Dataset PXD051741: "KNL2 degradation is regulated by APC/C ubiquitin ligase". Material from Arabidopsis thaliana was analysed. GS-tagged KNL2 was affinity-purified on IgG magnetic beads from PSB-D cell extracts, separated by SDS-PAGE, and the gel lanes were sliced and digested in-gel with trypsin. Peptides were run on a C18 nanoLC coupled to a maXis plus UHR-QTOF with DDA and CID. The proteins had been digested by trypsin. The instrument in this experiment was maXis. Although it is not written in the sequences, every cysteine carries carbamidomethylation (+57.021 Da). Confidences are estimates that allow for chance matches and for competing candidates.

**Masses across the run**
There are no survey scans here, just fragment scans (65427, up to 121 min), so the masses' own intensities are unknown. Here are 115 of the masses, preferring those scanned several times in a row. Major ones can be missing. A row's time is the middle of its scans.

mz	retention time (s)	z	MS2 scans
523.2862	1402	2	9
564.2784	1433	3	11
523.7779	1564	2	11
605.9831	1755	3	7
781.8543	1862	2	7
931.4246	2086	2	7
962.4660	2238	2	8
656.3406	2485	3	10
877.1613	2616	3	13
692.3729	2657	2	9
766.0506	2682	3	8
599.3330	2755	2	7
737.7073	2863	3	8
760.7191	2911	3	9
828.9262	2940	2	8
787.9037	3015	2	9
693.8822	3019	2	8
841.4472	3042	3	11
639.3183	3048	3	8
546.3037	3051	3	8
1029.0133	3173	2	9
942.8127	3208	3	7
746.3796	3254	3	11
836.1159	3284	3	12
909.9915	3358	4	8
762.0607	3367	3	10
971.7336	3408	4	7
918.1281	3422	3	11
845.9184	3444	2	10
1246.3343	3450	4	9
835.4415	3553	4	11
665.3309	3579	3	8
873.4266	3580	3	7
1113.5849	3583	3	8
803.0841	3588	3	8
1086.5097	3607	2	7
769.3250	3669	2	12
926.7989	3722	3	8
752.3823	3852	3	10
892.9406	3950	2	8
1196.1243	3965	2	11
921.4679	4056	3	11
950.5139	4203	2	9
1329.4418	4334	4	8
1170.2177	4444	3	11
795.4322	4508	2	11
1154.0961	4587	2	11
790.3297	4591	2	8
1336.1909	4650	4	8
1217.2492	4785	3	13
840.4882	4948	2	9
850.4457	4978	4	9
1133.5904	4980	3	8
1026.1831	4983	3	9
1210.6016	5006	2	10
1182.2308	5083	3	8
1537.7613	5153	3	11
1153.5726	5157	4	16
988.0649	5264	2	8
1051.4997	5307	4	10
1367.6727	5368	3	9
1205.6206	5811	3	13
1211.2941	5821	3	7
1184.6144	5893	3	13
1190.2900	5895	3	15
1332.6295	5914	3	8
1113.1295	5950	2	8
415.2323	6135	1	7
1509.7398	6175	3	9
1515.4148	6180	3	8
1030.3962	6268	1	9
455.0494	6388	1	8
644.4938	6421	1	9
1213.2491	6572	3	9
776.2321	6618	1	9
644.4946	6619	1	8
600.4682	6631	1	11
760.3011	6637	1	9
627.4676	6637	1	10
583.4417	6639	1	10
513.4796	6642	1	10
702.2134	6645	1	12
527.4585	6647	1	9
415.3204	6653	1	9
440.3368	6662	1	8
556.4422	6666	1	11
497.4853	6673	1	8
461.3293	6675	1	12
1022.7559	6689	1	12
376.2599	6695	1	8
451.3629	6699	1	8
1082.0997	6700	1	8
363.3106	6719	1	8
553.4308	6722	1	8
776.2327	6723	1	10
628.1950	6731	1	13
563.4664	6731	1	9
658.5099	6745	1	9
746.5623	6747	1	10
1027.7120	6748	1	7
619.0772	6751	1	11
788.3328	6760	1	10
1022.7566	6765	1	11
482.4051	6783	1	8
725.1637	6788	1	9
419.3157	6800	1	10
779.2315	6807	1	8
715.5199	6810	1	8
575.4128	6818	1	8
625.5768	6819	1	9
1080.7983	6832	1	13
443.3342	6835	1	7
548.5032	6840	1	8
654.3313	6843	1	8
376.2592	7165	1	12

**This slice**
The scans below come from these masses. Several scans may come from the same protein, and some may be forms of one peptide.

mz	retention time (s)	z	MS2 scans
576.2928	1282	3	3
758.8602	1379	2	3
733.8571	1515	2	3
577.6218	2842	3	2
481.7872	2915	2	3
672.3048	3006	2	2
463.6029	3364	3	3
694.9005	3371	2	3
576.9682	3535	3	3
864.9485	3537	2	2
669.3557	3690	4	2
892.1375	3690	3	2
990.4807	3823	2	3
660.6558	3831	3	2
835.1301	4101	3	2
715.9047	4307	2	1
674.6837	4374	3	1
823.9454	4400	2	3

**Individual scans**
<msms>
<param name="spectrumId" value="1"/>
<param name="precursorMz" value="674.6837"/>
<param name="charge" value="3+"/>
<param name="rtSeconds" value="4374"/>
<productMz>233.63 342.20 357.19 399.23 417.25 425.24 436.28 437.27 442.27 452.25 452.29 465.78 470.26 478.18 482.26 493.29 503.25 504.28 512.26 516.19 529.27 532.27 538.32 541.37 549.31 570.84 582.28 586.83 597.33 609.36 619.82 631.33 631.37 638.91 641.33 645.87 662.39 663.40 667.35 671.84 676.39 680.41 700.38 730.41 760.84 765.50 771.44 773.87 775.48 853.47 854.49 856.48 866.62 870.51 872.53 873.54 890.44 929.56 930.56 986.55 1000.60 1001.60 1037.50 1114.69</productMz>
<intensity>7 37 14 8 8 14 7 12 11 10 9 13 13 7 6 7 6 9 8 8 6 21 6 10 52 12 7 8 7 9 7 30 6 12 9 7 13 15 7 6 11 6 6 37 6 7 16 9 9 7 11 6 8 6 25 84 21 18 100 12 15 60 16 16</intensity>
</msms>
Call: YINLGPIVDFCVVDLER (0.99)
From: DNA damage-binding protein 1a (DDB1A, Q9M0V3)
Interpreted peaks:
- 399.23: y3-H2O
- 417.25: y3
- 425.24: internal PIVD
- 504.28: b4
- 532.27: y4
- 631.33: y5
- 641.33: b6-NH3
- 730.41: y6
- 771.44: b7
- 853.47: b8-NH3
- 870.51: b8
- 890.44: y7
- 1037.50: y8

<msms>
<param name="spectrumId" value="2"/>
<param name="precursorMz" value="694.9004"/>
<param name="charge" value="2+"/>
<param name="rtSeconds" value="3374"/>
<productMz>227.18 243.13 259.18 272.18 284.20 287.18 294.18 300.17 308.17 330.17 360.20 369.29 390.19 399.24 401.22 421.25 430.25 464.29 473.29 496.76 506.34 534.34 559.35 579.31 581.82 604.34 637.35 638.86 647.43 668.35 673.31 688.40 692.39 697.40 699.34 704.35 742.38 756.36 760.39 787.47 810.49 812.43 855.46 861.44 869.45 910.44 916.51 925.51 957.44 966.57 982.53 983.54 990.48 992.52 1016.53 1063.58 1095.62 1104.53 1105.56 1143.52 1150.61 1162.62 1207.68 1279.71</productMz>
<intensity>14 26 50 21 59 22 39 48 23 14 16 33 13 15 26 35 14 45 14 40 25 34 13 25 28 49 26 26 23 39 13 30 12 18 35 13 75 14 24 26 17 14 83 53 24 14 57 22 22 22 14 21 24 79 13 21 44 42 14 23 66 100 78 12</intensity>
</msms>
Call: LIGLHLYDGLFK (0.99)
From: DNA damage-binding protein 1a (DDB1A, Q9M0V3)
Interpreted peaks:
- 227.18: b2
- 284.20: b3
- 294.18: y2
- 308.17: internal GLH
- 421.25: internal IGLH
- 464.29: y4
- 496.76: y8^2
- 506.34: a5
- 534.34: b5
- 579.31: y5
- 581.82: y10^2
- 647.43: b6
- 742.38: y6
- 810.49: b7
- 855.46: y7
- 925.51: b8
- 982.53: b9
- 992.52: y8
- 1095.62: b10
- 1162.62: y10

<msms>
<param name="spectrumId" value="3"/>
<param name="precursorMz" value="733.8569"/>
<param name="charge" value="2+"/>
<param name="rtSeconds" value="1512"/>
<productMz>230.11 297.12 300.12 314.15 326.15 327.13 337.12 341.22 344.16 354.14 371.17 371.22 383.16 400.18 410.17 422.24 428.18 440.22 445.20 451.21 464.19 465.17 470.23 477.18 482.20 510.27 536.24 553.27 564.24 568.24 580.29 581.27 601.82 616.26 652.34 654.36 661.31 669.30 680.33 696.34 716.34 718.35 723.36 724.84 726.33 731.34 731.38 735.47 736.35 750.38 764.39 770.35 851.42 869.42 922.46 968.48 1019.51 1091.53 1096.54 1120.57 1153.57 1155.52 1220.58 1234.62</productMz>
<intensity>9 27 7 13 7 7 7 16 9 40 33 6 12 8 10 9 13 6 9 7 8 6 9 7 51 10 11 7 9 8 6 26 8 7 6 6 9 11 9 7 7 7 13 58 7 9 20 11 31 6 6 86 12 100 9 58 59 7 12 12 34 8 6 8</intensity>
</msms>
Call: QGQGQVVTCSGAFK (0.99)
From: DNA damage-binding protein 1a (DDB1A, Q9M0V3)
Interpreted peaks:
- 297.12: b3-NH3
- 314.15: b3
- 354.14: b4-NH3
- 371.17: b4
- 422.24: y4
- 482.20: b5-NH3
- 580.29: b6-H2O
- 581.27: b6-NH3
- 661.31: y13-NH3^2
- 669.30: y6
- 680.33: b7-NH3
- 724.84: precursor-H2O^2
- 770.35: y7
- 851.42: y8-H2O
- 869.42: y8
- 968.48: y9
- 1096.54: y10
- 1153.57: y11
- 1155.52: b12-H2O
Another precursor seems to contribute: QTNTPATSTINMGK (2+), giving b2 230.11, b3 344.16, b4 445.20, y7 750.38, y9 922.46, y10 1019.51, y11 1120.57, y12 1234.62

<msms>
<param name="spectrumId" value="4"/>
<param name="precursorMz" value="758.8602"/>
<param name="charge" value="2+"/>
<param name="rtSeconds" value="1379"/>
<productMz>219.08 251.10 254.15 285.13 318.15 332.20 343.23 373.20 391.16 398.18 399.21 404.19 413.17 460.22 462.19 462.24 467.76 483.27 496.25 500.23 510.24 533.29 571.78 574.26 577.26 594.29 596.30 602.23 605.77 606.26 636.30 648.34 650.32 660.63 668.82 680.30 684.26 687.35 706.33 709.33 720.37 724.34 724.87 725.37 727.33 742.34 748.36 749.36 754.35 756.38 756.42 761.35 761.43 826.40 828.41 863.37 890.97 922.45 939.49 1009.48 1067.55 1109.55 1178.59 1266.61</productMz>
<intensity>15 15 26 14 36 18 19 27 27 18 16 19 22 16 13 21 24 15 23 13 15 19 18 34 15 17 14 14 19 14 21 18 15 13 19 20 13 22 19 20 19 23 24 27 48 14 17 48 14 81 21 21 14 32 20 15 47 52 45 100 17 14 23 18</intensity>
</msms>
Call: SYGTVSGSSSATEVGK (0.90)
From: tRNA ligase 1 (RNL, Q0WL81)
Interpreted peaks:
- 251.10: b2
- 391.16: b4-H2O
- 533.29: y5
- 577.26: b6-H2O
- 596.30: y13-H2O^2
- 922.45: y10
- 1009.48: y11
- 1266.61: y14

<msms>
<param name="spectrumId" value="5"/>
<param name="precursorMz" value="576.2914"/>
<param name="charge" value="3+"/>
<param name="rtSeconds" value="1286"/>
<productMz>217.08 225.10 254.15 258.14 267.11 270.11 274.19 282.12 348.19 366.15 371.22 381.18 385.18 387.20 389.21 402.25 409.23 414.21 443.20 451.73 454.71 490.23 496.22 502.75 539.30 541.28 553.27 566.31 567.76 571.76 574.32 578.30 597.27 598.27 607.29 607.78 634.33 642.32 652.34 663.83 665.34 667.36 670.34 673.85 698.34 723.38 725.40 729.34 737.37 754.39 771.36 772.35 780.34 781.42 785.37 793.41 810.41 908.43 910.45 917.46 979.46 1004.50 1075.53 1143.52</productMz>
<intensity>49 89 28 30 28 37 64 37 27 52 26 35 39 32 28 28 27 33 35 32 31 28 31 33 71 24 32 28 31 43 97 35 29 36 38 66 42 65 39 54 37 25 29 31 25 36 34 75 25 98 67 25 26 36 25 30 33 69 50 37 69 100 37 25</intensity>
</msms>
Call: SHGVATVASYSQHLNR (0.99)
From: tRNA ligase 1 (RNL, Q0WL81)
Interpreted peaks:
- 225.10: b2
- 258.14: internal VAS
- 282.12: b3
- 381.18: b4
- 402.25: y3
- 502.75: y8^2
- 539.30: y4
- 553.27: b6
- 634.33: b7-H2O
- 652.34: b7
- 665.34: y12-NH3^2
- 667.36: y5
- 673.85: y12^2
- 723.38: b8
- 737.37: y6-NH3
- 754.39: y6
- 810.41: b9
- 917.46: y7
- 1004.50: y8
- 1075.53: y9

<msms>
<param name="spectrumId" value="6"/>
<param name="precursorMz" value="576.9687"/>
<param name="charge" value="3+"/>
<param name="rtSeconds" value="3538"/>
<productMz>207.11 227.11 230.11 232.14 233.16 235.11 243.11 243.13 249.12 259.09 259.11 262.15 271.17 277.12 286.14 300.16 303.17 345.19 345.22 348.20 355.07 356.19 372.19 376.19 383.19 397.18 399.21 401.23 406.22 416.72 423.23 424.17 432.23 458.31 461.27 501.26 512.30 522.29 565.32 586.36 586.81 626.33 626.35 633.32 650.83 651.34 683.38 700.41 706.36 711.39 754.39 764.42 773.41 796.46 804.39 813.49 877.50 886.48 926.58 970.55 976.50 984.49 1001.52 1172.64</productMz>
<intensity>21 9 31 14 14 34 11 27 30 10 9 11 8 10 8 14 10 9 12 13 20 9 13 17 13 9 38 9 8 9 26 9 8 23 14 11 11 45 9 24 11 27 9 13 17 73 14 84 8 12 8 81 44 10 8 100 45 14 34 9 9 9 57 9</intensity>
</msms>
Call: SVLEEGIDLFNLHSR (0.99)
From: tRNA ligase 1 (RNL, Q0WL81)
Interpreted peaks:
- 262.15: y2
- 399.21: y3
- 501.26: y8^2
- 512.30: y4
- 626.33: y5
- 650.83: y11^2
- 706.36: y12-H2O^2
- 773.41: y6
- 886.48: y7
- 984.49: y8-NH3
- 1001.52: y8

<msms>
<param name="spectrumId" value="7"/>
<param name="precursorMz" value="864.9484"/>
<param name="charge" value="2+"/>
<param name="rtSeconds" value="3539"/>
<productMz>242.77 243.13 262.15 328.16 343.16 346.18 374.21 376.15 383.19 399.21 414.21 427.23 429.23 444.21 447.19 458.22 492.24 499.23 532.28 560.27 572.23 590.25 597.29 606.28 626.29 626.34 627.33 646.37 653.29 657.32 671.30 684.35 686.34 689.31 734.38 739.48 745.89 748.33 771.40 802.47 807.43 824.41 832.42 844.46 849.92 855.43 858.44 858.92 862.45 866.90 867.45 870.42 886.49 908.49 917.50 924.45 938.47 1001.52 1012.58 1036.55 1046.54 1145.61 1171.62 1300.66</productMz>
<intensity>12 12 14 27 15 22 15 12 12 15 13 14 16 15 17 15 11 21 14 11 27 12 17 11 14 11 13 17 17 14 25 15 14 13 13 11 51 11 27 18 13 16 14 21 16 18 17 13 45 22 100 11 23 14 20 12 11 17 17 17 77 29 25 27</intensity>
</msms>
The same neutral mass as scan 6, at another charge and at about the same time. Shared peaks include scan 6's y2, y3, y5, y7 and y8.
Call: SVLEEGIDLFNLHSR (0.99)
From: tRNA ligase 1 (RNL, Q0WL81)
Interpreted peaks:
- 262.15: y2
- 399.21: y3
- 429.23: b4
- 597.29: b6-H2O
- 626.34: y5
- 734.38: b13^2
- 886.49: y7
- 1001.52: y8
- 1171.62: y10
- 1300.66: y11

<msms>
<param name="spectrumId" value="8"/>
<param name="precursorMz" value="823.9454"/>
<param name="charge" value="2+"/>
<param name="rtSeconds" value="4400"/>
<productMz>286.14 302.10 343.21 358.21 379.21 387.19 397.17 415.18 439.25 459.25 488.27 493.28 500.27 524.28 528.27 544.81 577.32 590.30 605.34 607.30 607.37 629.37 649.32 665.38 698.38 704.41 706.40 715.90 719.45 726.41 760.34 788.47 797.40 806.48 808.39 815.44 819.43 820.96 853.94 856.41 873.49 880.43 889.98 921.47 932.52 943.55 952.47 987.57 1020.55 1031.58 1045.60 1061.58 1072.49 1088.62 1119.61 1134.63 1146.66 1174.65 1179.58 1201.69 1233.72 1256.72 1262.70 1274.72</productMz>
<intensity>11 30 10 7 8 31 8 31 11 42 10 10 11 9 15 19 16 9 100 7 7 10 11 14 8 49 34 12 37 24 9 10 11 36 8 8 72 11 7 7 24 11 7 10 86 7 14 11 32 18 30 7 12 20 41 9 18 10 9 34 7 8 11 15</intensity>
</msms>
Call: DEGLIVFFPGIPGSAK (0.99)
From: tRNA ligase 1 (RNL, Q0WL81)
Interpreted peaks:
- 302.10: b3
- 387.19: a4
- 397.17: b4-H2O
- 415.18: b4
- 459.25: y5
- 528.27: b5
- 629.37: y7
- 726.41: y8
- 815.44: precursor-NH3^2
- 873.49: y9
- 921.47: b8
- 1020.55: y10
- 1119.61: y11

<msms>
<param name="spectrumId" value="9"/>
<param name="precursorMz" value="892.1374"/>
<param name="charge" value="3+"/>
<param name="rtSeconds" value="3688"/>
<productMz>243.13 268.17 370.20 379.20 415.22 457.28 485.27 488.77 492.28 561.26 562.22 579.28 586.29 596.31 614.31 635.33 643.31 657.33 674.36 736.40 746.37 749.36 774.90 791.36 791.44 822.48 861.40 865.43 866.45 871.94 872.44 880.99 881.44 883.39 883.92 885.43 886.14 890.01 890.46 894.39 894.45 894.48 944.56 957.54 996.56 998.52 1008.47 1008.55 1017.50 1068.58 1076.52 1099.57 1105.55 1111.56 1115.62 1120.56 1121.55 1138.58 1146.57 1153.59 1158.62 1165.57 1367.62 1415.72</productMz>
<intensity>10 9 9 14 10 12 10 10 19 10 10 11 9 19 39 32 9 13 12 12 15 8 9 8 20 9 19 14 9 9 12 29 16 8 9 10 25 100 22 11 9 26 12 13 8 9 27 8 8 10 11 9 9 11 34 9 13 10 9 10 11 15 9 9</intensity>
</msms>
Call: IATLELFRPHGEAQDFLFIATER (0.90)
From: DNA damage-binding protein 1a (DDB1A, Q9M0V3)
Interpreted peaks:
- 268.17: b3-H2O
- 674.36: b12-NH3^2
- 736.40: y6
- 886.14: precursor-H2O^3
- 944.56: b8
- 996.56: y8
- 1017.50: y17^2
- 1111.56: y9
- 1138.58: y19^2

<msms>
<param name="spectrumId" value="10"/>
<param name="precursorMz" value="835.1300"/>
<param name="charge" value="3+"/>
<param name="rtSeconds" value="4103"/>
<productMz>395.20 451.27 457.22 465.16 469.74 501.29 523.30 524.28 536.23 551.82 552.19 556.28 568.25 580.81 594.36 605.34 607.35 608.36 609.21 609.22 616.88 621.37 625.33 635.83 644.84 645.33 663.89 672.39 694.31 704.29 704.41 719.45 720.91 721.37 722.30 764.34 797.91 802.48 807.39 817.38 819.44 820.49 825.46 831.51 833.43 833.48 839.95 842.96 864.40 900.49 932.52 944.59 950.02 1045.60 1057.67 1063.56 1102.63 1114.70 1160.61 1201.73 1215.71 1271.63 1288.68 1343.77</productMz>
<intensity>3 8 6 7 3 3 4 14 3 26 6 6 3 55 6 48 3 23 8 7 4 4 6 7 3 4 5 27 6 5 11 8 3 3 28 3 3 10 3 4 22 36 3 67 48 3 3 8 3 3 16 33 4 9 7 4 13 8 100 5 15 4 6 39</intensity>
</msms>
Call: IEIHLLTPQGLQPMLDVPIYGR (0.99)
From: DNA damage-binding protein 1a (DDB1A, Q9M0V3)
Interpreted peaks:
- 395.20: y3
- 523.30: b9^2
- 524.28: internal PQGLQ
- 551.82: b10^2
- 556.28: internal PMLDV
- 580.81: y10^2
- 605.34: y5
- 608.36: b11^2
- 635.83: y11-H2O^2
- 644.84: y11^2
- 672.39: b12^2
- 704.41: y6
- 719.45: b6
- 720.91: b13^2
- 802.48: b7-H2O
- 819.44: y7
- 820.49: b7
- 900.49: b16^2
- 932.52: y8
- 950.02: b17^2
- 1045.60: b9
- 1063.56: y9
- 1102.63: b10
- 1160.61: y10
- 1215.71: b11
- 1288.68: y11
- 1343.77: b12

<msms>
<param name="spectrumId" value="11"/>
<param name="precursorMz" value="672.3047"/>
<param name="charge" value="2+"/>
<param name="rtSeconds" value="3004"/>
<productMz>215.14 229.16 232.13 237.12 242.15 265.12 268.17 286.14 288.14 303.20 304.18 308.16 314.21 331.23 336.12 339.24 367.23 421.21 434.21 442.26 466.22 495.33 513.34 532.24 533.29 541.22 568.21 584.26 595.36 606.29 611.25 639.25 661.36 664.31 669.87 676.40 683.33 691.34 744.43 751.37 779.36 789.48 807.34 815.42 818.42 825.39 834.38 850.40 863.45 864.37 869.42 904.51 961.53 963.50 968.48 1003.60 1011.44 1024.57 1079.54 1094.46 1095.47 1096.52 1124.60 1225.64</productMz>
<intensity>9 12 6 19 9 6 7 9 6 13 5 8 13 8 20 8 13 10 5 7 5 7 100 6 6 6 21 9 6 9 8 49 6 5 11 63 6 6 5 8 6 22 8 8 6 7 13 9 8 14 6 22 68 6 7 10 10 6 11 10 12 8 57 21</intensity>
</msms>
Call: DEWHAPAGFTVN (0.90)
From: DNA damage-binding protein 1a (DDB1A, Q9M0V3)
Interpreted peaks:
- 232.13: y2
- 568.21: b4
- 639.25: b5
- 807.34: b7
- 864.37: b8
- 1011.44: b9
- 1094.46: b10-H2O
- 1095.47: b10-H2O 13C

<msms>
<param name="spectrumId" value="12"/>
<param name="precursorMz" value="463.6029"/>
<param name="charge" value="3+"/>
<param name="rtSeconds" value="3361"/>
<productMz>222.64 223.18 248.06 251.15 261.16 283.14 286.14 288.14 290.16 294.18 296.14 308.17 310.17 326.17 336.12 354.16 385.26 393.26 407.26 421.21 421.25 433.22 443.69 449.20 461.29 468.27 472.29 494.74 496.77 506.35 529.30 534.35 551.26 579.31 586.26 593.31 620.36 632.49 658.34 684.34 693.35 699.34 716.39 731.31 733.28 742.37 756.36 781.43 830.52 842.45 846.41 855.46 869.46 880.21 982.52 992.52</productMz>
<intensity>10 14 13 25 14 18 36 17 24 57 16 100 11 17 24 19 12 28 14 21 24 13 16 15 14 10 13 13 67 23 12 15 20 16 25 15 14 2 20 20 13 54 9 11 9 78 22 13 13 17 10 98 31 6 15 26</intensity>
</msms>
The same neutral mass as scan 2, in a different charge state and at about the same time. The peaks in common include that scan's b5, b9, y2, y5, y6, y7, y8 and y8^2.
Call: LIGLHLYDGLFK (0.99)
From: DNA damage-binding protein 1a (DDB1A, Q9M0V3)
Interpreted peaks:
- 286.14: internal DGL
- 290.16: y5^2
- 294.18: y2
- 308.17: internal GLH
- 336.12: internal YDG
- 407.26: y3
- 421.25: internal IGLH
- 449.20: internal LYDG
- 496.77: y8^2
- 506.35: a5
- 534.35: b5
- 579.31: y5
- 742.37: y6
- 855.46: y7
- 982.52: b9
- 992.52: y8

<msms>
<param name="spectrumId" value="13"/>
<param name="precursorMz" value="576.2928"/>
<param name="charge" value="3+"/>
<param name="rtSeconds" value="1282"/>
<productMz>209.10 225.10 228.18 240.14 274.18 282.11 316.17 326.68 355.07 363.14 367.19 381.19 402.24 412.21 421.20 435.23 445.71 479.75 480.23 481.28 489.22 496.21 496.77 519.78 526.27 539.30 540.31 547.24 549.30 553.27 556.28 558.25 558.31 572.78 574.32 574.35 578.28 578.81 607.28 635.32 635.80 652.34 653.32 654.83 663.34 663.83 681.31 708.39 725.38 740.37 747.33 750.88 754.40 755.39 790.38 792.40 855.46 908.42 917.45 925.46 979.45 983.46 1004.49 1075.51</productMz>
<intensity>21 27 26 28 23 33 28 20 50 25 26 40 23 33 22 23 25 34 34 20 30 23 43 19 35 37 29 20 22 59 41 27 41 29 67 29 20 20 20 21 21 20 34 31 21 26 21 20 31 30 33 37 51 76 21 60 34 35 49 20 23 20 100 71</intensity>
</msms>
Same precursor as scan 5 and at about the same time. Recurring here: scan 5's b6, b7, y3, y4, y6, y7, y8 and y9.
Call: SHGVATVASYSQHLNR (0.99)
From: tRNA ligase 1 (RNL, Q0WL81)
Interpreted peaks:
- 225.10: b2
- 326.68: b7^2
- 381.19: b4
- 402.24: y3
- 539.30: y4
- 553.27: b6
- 652.34: b7
- 754.40: y6
- 792.40: b9-H2O
- 917.45: y7
- 1004.49: y8
- 1075.51: y9

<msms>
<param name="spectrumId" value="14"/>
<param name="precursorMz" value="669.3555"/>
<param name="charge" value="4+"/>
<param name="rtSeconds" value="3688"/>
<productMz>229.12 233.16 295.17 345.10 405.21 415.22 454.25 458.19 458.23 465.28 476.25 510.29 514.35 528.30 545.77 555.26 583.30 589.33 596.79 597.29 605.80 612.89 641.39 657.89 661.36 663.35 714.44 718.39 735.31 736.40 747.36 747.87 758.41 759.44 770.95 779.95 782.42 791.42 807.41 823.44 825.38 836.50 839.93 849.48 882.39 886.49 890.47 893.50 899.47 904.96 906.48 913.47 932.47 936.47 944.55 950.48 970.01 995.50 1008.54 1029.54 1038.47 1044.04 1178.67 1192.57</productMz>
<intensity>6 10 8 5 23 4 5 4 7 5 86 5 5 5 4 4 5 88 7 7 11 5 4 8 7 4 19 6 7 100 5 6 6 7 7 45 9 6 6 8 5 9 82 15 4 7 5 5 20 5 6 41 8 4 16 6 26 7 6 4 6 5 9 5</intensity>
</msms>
Call: IATLELFRPHGEAQDFLFIATER (0.99)
From: DNA damage-binding protein 1a (DDB1A, Q9M0V3)
Interpreted peaks:
- 295.17: y5^2
- 405.21: y3
- 458.23: y4-H2O
- 476.25: y4
- 510.29: b5-H2O
- 528.30: b5
- 589.33: y5
- 641.39: b6
- 718.39: b13^2
- 736.40: y6
- 782.42: b14^2
- 839.93: b15^2
- 849.48: y7
- 904.96: b16-NH3^2
- 913.47: b16^2
- 944.55: b8
- 970.01: b17^2
- 1178.67: b10

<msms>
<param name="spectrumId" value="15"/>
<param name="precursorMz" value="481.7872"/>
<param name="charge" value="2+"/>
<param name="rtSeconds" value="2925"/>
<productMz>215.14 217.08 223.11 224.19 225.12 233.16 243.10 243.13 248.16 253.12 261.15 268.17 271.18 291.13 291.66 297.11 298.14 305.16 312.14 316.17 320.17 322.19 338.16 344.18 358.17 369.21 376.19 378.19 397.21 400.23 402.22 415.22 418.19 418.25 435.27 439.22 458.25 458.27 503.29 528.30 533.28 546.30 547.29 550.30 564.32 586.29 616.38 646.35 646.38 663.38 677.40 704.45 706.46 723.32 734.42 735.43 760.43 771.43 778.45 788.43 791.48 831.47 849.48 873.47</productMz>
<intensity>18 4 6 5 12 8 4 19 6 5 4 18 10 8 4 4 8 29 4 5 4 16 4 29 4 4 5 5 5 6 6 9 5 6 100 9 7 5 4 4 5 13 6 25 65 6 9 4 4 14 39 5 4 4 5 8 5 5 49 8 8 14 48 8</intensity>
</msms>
Call: IATLELFR (0.99)
From: DNA damage-binding protein 1a (DDB1A, Q9M0V3)
Interpreted peaks:
- 215.14: internal TL
- 225.12: internal LE-H2O
- 243.13: internal LE
- 268.17: b3-H2O
- 305.16: y2-NH3
- 322.19: y2
- 344.18: internal TLE
- 415.22: internal ATLE
- 418.25: y3-NH3
- 435.27: y3
- 503.29: internal LELF
- 528.30: b5
- 546.30: y4-H2O
- 547.29: y4-NH3
- 564.32: y4
- 677.40: y5
- 760.43: y6-H2O
- 778.45: y6
- 831.47: y7-H2O
- 849.48: y7

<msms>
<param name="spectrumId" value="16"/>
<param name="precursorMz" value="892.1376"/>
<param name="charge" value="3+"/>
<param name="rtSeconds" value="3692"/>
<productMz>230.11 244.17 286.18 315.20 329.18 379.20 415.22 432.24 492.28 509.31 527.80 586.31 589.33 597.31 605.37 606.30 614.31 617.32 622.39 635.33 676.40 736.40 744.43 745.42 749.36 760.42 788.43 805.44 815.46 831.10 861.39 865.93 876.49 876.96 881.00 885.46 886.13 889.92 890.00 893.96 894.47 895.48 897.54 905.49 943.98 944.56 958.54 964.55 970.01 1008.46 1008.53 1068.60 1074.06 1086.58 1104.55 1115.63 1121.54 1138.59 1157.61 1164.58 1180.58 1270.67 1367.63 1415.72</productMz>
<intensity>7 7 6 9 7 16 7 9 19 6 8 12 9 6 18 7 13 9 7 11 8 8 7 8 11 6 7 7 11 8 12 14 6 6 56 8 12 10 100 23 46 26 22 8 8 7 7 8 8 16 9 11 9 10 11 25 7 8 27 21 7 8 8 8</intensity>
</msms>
Same precursor as scan 9 and at about the same time. The peaks in common include scan 9's b8, y6 and y19^2.
Call: IATLELFRPHGEAQDFLFIATER (0.90)
From: DNA damage-binding protein 1a (DDB1A, Q9M0V3)
Interpreted peaks:
- 230.11: y4-NH3^2
- 286.18: b3
- 589.33: y5
- 736.40: y6
- 865.93: y15^2
- 886.13: precursor-H2O^3
- 943.98: y16^2
- 944.56: b8
- 970.01: b17^2
- 1074.06: y18^2
- 1138.59: y19^2

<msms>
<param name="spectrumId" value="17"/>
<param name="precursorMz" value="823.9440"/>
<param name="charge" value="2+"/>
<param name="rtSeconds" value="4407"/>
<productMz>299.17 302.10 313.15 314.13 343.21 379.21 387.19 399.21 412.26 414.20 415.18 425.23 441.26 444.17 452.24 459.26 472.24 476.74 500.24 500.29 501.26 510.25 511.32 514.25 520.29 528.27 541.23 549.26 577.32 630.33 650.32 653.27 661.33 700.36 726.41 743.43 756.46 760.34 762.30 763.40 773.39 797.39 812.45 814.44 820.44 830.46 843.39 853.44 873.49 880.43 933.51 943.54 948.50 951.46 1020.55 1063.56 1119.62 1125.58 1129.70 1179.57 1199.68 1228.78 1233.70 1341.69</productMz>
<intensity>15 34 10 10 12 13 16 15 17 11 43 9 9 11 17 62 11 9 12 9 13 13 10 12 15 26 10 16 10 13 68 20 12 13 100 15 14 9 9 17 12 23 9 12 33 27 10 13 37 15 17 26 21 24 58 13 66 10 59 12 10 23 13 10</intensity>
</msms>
Same precursor as scan 8 and at about the same time. The peaks in common include scan 8's b3, b4, b5, y5, y8, y9, y10 and y11.
Call: DEGLIVFFPGIPGSAK (0.90)
From: tRNA ligase 1 (RNL, Q0WL81)
Interpreted peaks:
- 302.10: b3
- 313.15: internal PGSA
- 415.18: b4
- 459.26: y5
- 510.25: b5-H2O
- 528.27: b5
- 726.41: y8
- 873.49: y9
- 1020.55: y10
- 1119.62: y11

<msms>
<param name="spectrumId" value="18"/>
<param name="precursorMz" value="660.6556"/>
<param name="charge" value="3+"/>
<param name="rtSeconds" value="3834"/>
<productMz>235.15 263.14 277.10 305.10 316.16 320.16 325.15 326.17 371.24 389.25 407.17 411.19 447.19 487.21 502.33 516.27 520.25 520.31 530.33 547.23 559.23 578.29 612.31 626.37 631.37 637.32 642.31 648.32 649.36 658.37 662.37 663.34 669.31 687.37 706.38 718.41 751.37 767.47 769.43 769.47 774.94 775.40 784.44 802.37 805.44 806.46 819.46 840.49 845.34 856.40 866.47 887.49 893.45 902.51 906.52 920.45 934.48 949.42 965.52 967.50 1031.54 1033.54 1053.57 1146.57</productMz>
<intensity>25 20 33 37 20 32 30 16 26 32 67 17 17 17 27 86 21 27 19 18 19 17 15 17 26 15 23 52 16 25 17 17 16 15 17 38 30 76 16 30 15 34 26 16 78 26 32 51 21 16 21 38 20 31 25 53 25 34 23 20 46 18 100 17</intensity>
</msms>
Call: FCVLQWDPESSELITR (0.99)
From: DNA damage-binding protein 1a (DDB1A, Q9M0V3)
Interpreted peaks:
- 371.24: y3-H2O
- 389.25: y3
- 407.17: b3
- 502.33: y4
- 516.27: y9^2
- 520.25: b4
- 631.37: y5
- 648.32: b5
- 718.41: y6
- 805.44: y7
- 934.48: y8
- 949.42: b7
- 1031.54: y9
- 1146.57: y10

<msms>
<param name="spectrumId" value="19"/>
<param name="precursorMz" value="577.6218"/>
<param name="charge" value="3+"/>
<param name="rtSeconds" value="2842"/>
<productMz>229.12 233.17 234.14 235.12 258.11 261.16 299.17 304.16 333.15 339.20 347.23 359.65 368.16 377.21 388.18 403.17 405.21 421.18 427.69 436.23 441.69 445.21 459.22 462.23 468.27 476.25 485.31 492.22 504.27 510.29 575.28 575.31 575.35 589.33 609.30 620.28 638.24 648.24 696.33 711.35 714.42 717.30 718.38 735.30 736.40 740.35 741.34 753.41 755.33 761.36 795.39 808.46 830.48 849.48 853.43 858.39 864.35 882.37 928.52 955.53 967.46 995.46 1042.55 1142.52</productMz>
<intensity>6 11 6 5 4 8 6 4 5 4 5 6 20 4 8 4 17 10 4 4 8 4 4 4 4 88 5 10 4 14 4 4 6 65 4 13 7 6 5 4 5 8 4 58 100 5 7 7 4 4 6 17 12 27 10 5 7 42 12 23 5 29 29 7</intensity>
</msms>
Against scan 14, the neutral mass is about 943.55 Da lighter. Recurring here: scan 14's y3, y4, y5, y6 and y7. Moved by the same mass, divided by the ion's charge: scan 14's b10 to 235.12 (b2 here), b15^2 to 368.16 (b7^2 here), b16^2 to 441.69 (b8^2 here).
Call: PHGEAQDFLFIATER (0.99)
From: DNA damage-binding protein 1a (DDB1A, Q9M0V3)
Interpreted peaks:
- 233.17: internal FL-CO
- 235.12: b2
- 258.11: internal GEA
- 261.16: internal FL
- 304.16: y2
- 359.65: b7-NH3^2
- 368.16: b7^2
- 388.18: y3-NH3
- 403.17: b4-H2O
- 405.21: y3
- 421.18: b4
- 441.69: b8^2
- 459.22: y4-NH3
- 476.25: y4
- 492.22: b5
- 589.33: y5
- 620.28: b6
- 711.35: y12-H2O^2
- 717.30: b7-H2O
- 718.38: y6-H2O
- 735.30: b7
- 736.40: y6
- 849.48: y7
- 864.35: b8-H2O
- 882.37: b8
- 967.46: a9
- 995.46: b9
- 1142.52: b10

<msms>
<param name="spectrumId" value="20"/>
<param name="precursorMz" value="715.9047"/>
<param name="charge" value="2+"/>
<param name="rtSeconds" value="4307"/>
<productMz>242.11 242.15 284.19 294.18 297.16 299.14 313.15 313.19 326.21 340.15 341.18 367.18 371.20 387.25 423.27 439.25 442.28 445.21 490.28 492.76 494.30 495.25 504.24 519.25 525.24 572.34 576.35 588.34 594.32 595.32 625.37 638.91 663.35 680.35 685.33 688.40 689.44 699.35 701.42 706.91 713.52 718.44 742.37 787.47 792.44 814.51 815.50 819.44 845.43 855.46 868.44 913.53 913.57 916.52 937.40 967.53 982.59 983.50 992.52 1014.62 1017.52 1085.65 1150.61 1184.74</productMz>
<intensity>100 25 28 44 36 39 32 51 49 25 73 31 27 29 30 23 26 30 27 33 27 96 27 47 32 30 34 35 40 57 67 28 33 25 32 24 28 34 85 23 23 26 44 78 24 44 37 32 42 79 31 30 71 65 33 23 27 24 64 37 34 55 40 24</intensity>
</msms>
Against scan 12, this peptide measures about 42.01 Da heavier. Shared peaks include that scan's y2, y6, y7 and y8. Shifted by that mass: scan 12's b5 to 576.35.
Call: [+42.0106]-LIGLHLYDGLFK (0.80)
From: DNA damage-binding protein 1a (DDB1A, Q9M0V3), if the peptide is right
Interpreted peaks:
- 294.18: y2
- 326.21: b3
- 576.35: b5
- 689.44: b6
- 706.91: precursor-H2O^2
- 742.37: y6
- 855.46: y7
- 967.53: b8
- 992.52: y8

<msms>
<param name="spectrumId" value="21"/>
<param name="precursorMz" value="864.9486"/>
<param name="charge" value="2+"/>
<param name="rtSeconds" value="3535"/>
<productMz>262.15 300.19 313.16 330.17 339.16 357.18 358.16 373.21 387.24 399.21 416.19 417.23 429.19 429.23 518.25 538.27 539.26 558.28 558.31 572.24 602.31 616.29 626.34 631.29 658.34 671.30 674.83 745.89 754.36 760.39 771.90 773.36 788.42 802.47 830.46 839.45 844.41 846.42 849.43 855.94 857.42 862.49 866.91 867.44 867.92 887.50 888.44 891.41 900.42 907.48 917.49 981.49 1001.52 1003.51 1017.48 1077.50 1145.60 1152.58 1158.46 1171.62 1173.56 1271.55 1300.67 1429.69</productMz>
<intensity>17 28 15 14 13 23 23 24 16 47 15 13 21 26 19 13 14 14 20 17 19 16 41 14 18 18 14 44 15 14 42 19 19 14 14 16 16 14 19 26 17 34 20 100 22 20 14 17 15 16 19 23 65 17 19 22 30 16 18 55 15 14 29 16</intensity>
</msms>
Same precursor as scan 7 and at about the same time. Recurring here: scan 7's b4, y2, y3, y5, y8, y10 and y11.
Call: SVLEEGIDLFNLHSR (0.99)
From: tRNA ligase 1 (RNL, Q0WL81)
Interpreted peaks:
- 262.15: y2
- 300.19: b3
- 399.21: y3
- 429.23: b4
- 558.28: b5
- 626.34: y5
- 771.90: y13^2
- 855.94: precursor-H2O^2
- 1001.52: y8
- 1171.62: y10
- 1300.67: y11
- 1429.69: y12

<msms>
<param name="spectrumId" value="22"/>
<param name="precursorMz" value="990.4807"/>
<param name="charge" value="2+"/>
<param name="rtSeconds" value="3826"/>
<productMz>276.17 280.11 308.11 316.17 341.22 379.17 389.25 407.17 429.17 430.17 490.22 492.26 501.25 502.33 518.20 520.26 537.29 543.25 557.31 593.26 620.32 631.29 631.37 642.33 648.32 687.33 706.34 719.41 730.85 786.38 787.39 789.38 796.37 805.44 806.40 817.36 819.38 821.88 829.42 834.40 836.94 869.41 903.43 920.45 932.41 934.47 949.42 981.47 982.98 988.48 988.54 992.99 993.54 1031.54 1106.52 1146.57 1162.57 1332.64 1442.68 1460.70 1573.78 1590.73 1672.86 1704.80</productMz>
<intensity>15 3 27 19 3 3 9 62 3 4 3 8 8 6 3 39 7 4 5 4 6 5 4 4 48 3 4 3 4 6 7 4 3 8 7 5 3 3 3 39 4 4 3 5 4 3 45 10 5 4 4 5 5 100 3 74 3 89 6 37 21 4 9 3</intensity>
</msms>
Same neutral mass as scan 18, at another charge and at about the same time. Recurring here: that scan's b5, b7, y3, y4, y5, y7, y9 and y10.
Call: FCVLQWDPESSELITR (0.99)
From: DNA damage-binding protein 1a (DDB1A, Q9M0V3)
Interpreted peaks:
- 276.17: y2
- 280.11: a2
- 308.11: b2
- 341.22: internal VLQ
- 389.25: y3
- 407.17: b3
- 430.17: internal QWD
- 492.26: a4
- 501.25: internal CVLQ
- 502.33: y4
- 520.26: b4
- 543.25: internal LQWD
- 620.32: a5
- 631.29: b5-NH3
- 631.37: y5
- 648.32: b5
- 730.85: y12^2
- 787.39: y13^2
- 805.44: y7
- 806.40: a6
- 817.36: b6-NH3
- 834.40: b6
- 836.94: y14^2
- 949.42: b7
- 981.47: precursor-H2O^2
- 1031.54: y9
- 1146.57: y10
- 1332.64: y11
- 1460.70: y12
- 1573.78: y13
- 1672.86: y14
- 1704.80: b14

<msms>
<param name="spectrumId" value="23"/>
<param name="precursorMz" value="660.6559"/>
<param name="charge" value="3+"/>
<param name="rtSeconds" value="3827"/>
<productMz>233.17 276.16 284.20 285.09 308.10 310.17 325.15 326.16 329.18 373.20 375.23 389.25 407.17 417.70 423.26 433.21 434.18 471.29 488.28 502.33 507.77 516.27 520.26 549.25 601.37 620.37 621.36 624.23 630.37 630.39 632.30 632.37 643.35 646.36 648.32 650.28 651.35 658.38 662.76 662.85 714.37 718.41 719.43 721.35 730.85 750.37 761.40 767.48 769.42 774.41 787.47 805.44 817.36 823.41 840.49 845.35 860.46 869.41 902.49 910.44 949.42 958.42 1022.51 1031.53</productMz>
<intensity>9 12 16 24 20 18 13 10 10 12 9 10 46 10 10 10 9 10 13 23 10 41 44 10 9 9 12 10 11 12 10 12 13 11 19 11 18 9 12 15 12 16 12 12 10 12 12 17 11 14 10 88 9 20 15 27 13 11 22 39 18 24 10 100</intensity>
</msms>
The same precursor as scan 18 and at about the same time. Recurring here: that scan's b5, b7, y3, y4, y6, y7, y9 and y9^2.
Call: FCVLQWDPESSELITR (0.99)
From: DNA damage-binding protein 1a (DDB1A, Q9M0V3)
Interpreted peaks:
- 276.16: y2
- 308.10: b2
- 389.25: y3
- 407.17: b3
- 502.33: y4
- 516.27: y9^2
- 520.26: b4
- 648.32: b5
- 718.41: y6
- 730.85: y12^2
- 805.44: y7
- 817.36: b6-NH3
- 949.42: b7
- 1031.53: y9

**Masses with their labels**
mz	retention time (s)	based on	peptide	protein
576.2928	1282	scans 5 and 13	SHGVATVASYSQHLNR	RNL
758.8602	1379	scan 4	SYGTVSGSSSATEVGK	RNL
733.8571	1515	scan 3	QGQGQVVTCSGAFK	DDB1A
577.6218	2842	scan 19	PHGEAQDFLFIATER	DDB1A
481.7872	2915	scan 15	IATLELFR	DDB1A
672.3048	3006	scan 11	DEWHAPAGFTVN	DDB1A
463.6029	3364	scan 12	LIGLHLYDGLFK	DDB1A
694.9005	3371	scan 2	LIGLHLYDGLFK	DDB1A
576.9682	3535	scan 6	SVLEEGIDLFNLHSR	RNL
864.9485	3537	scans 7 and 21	SVLEEGIDLFNLHSR	RNL
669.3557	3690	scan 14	IATLELFRPHGEAQDFLFIATER	DDB1A
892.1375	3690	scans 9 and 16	IATLELFRPHGEAQDFLFIATER	DDB1A
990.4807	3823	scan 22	FCVLQWDPESSELITR	DDB1A
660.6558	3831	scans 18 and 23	FCVLQWDPESSELITR	DDB1A
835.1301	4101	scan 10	IEIHLLTPQGLQPMLDVPIYGR	DDB1A
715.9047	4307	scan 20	[+42.0106]-LIGLHLYDGLFK (uncertain)	DDB1A, if the peptide is right
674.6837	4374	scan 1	YINLGPIVDFCVVDLER	DDB1A
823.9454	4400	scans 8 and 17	DEGLIVFFPGIPGSAK	RNL

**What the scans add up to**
- Scans 1, 2, 3, 9, 10, 11, 12, 14, 15, 16, 18, 19, 22 and 23: 9 peptides of DNA damage-binding protein 1a (DDB1A, Q9M0V3). These scans cover residues 40-84, 87-102, 129-140, 345-375 and 481-492 of its 1088 residues. Scan 20 may belong here too.
- Scans 4, 5, 6, 7, 8, 13, 17 and 21: 4 peptides of tRNA ligase 1 (RNL, Q0WL81). These scans cover residues 57-72, 685-700, 867-881 and 1007-1022 of its 1104 residues.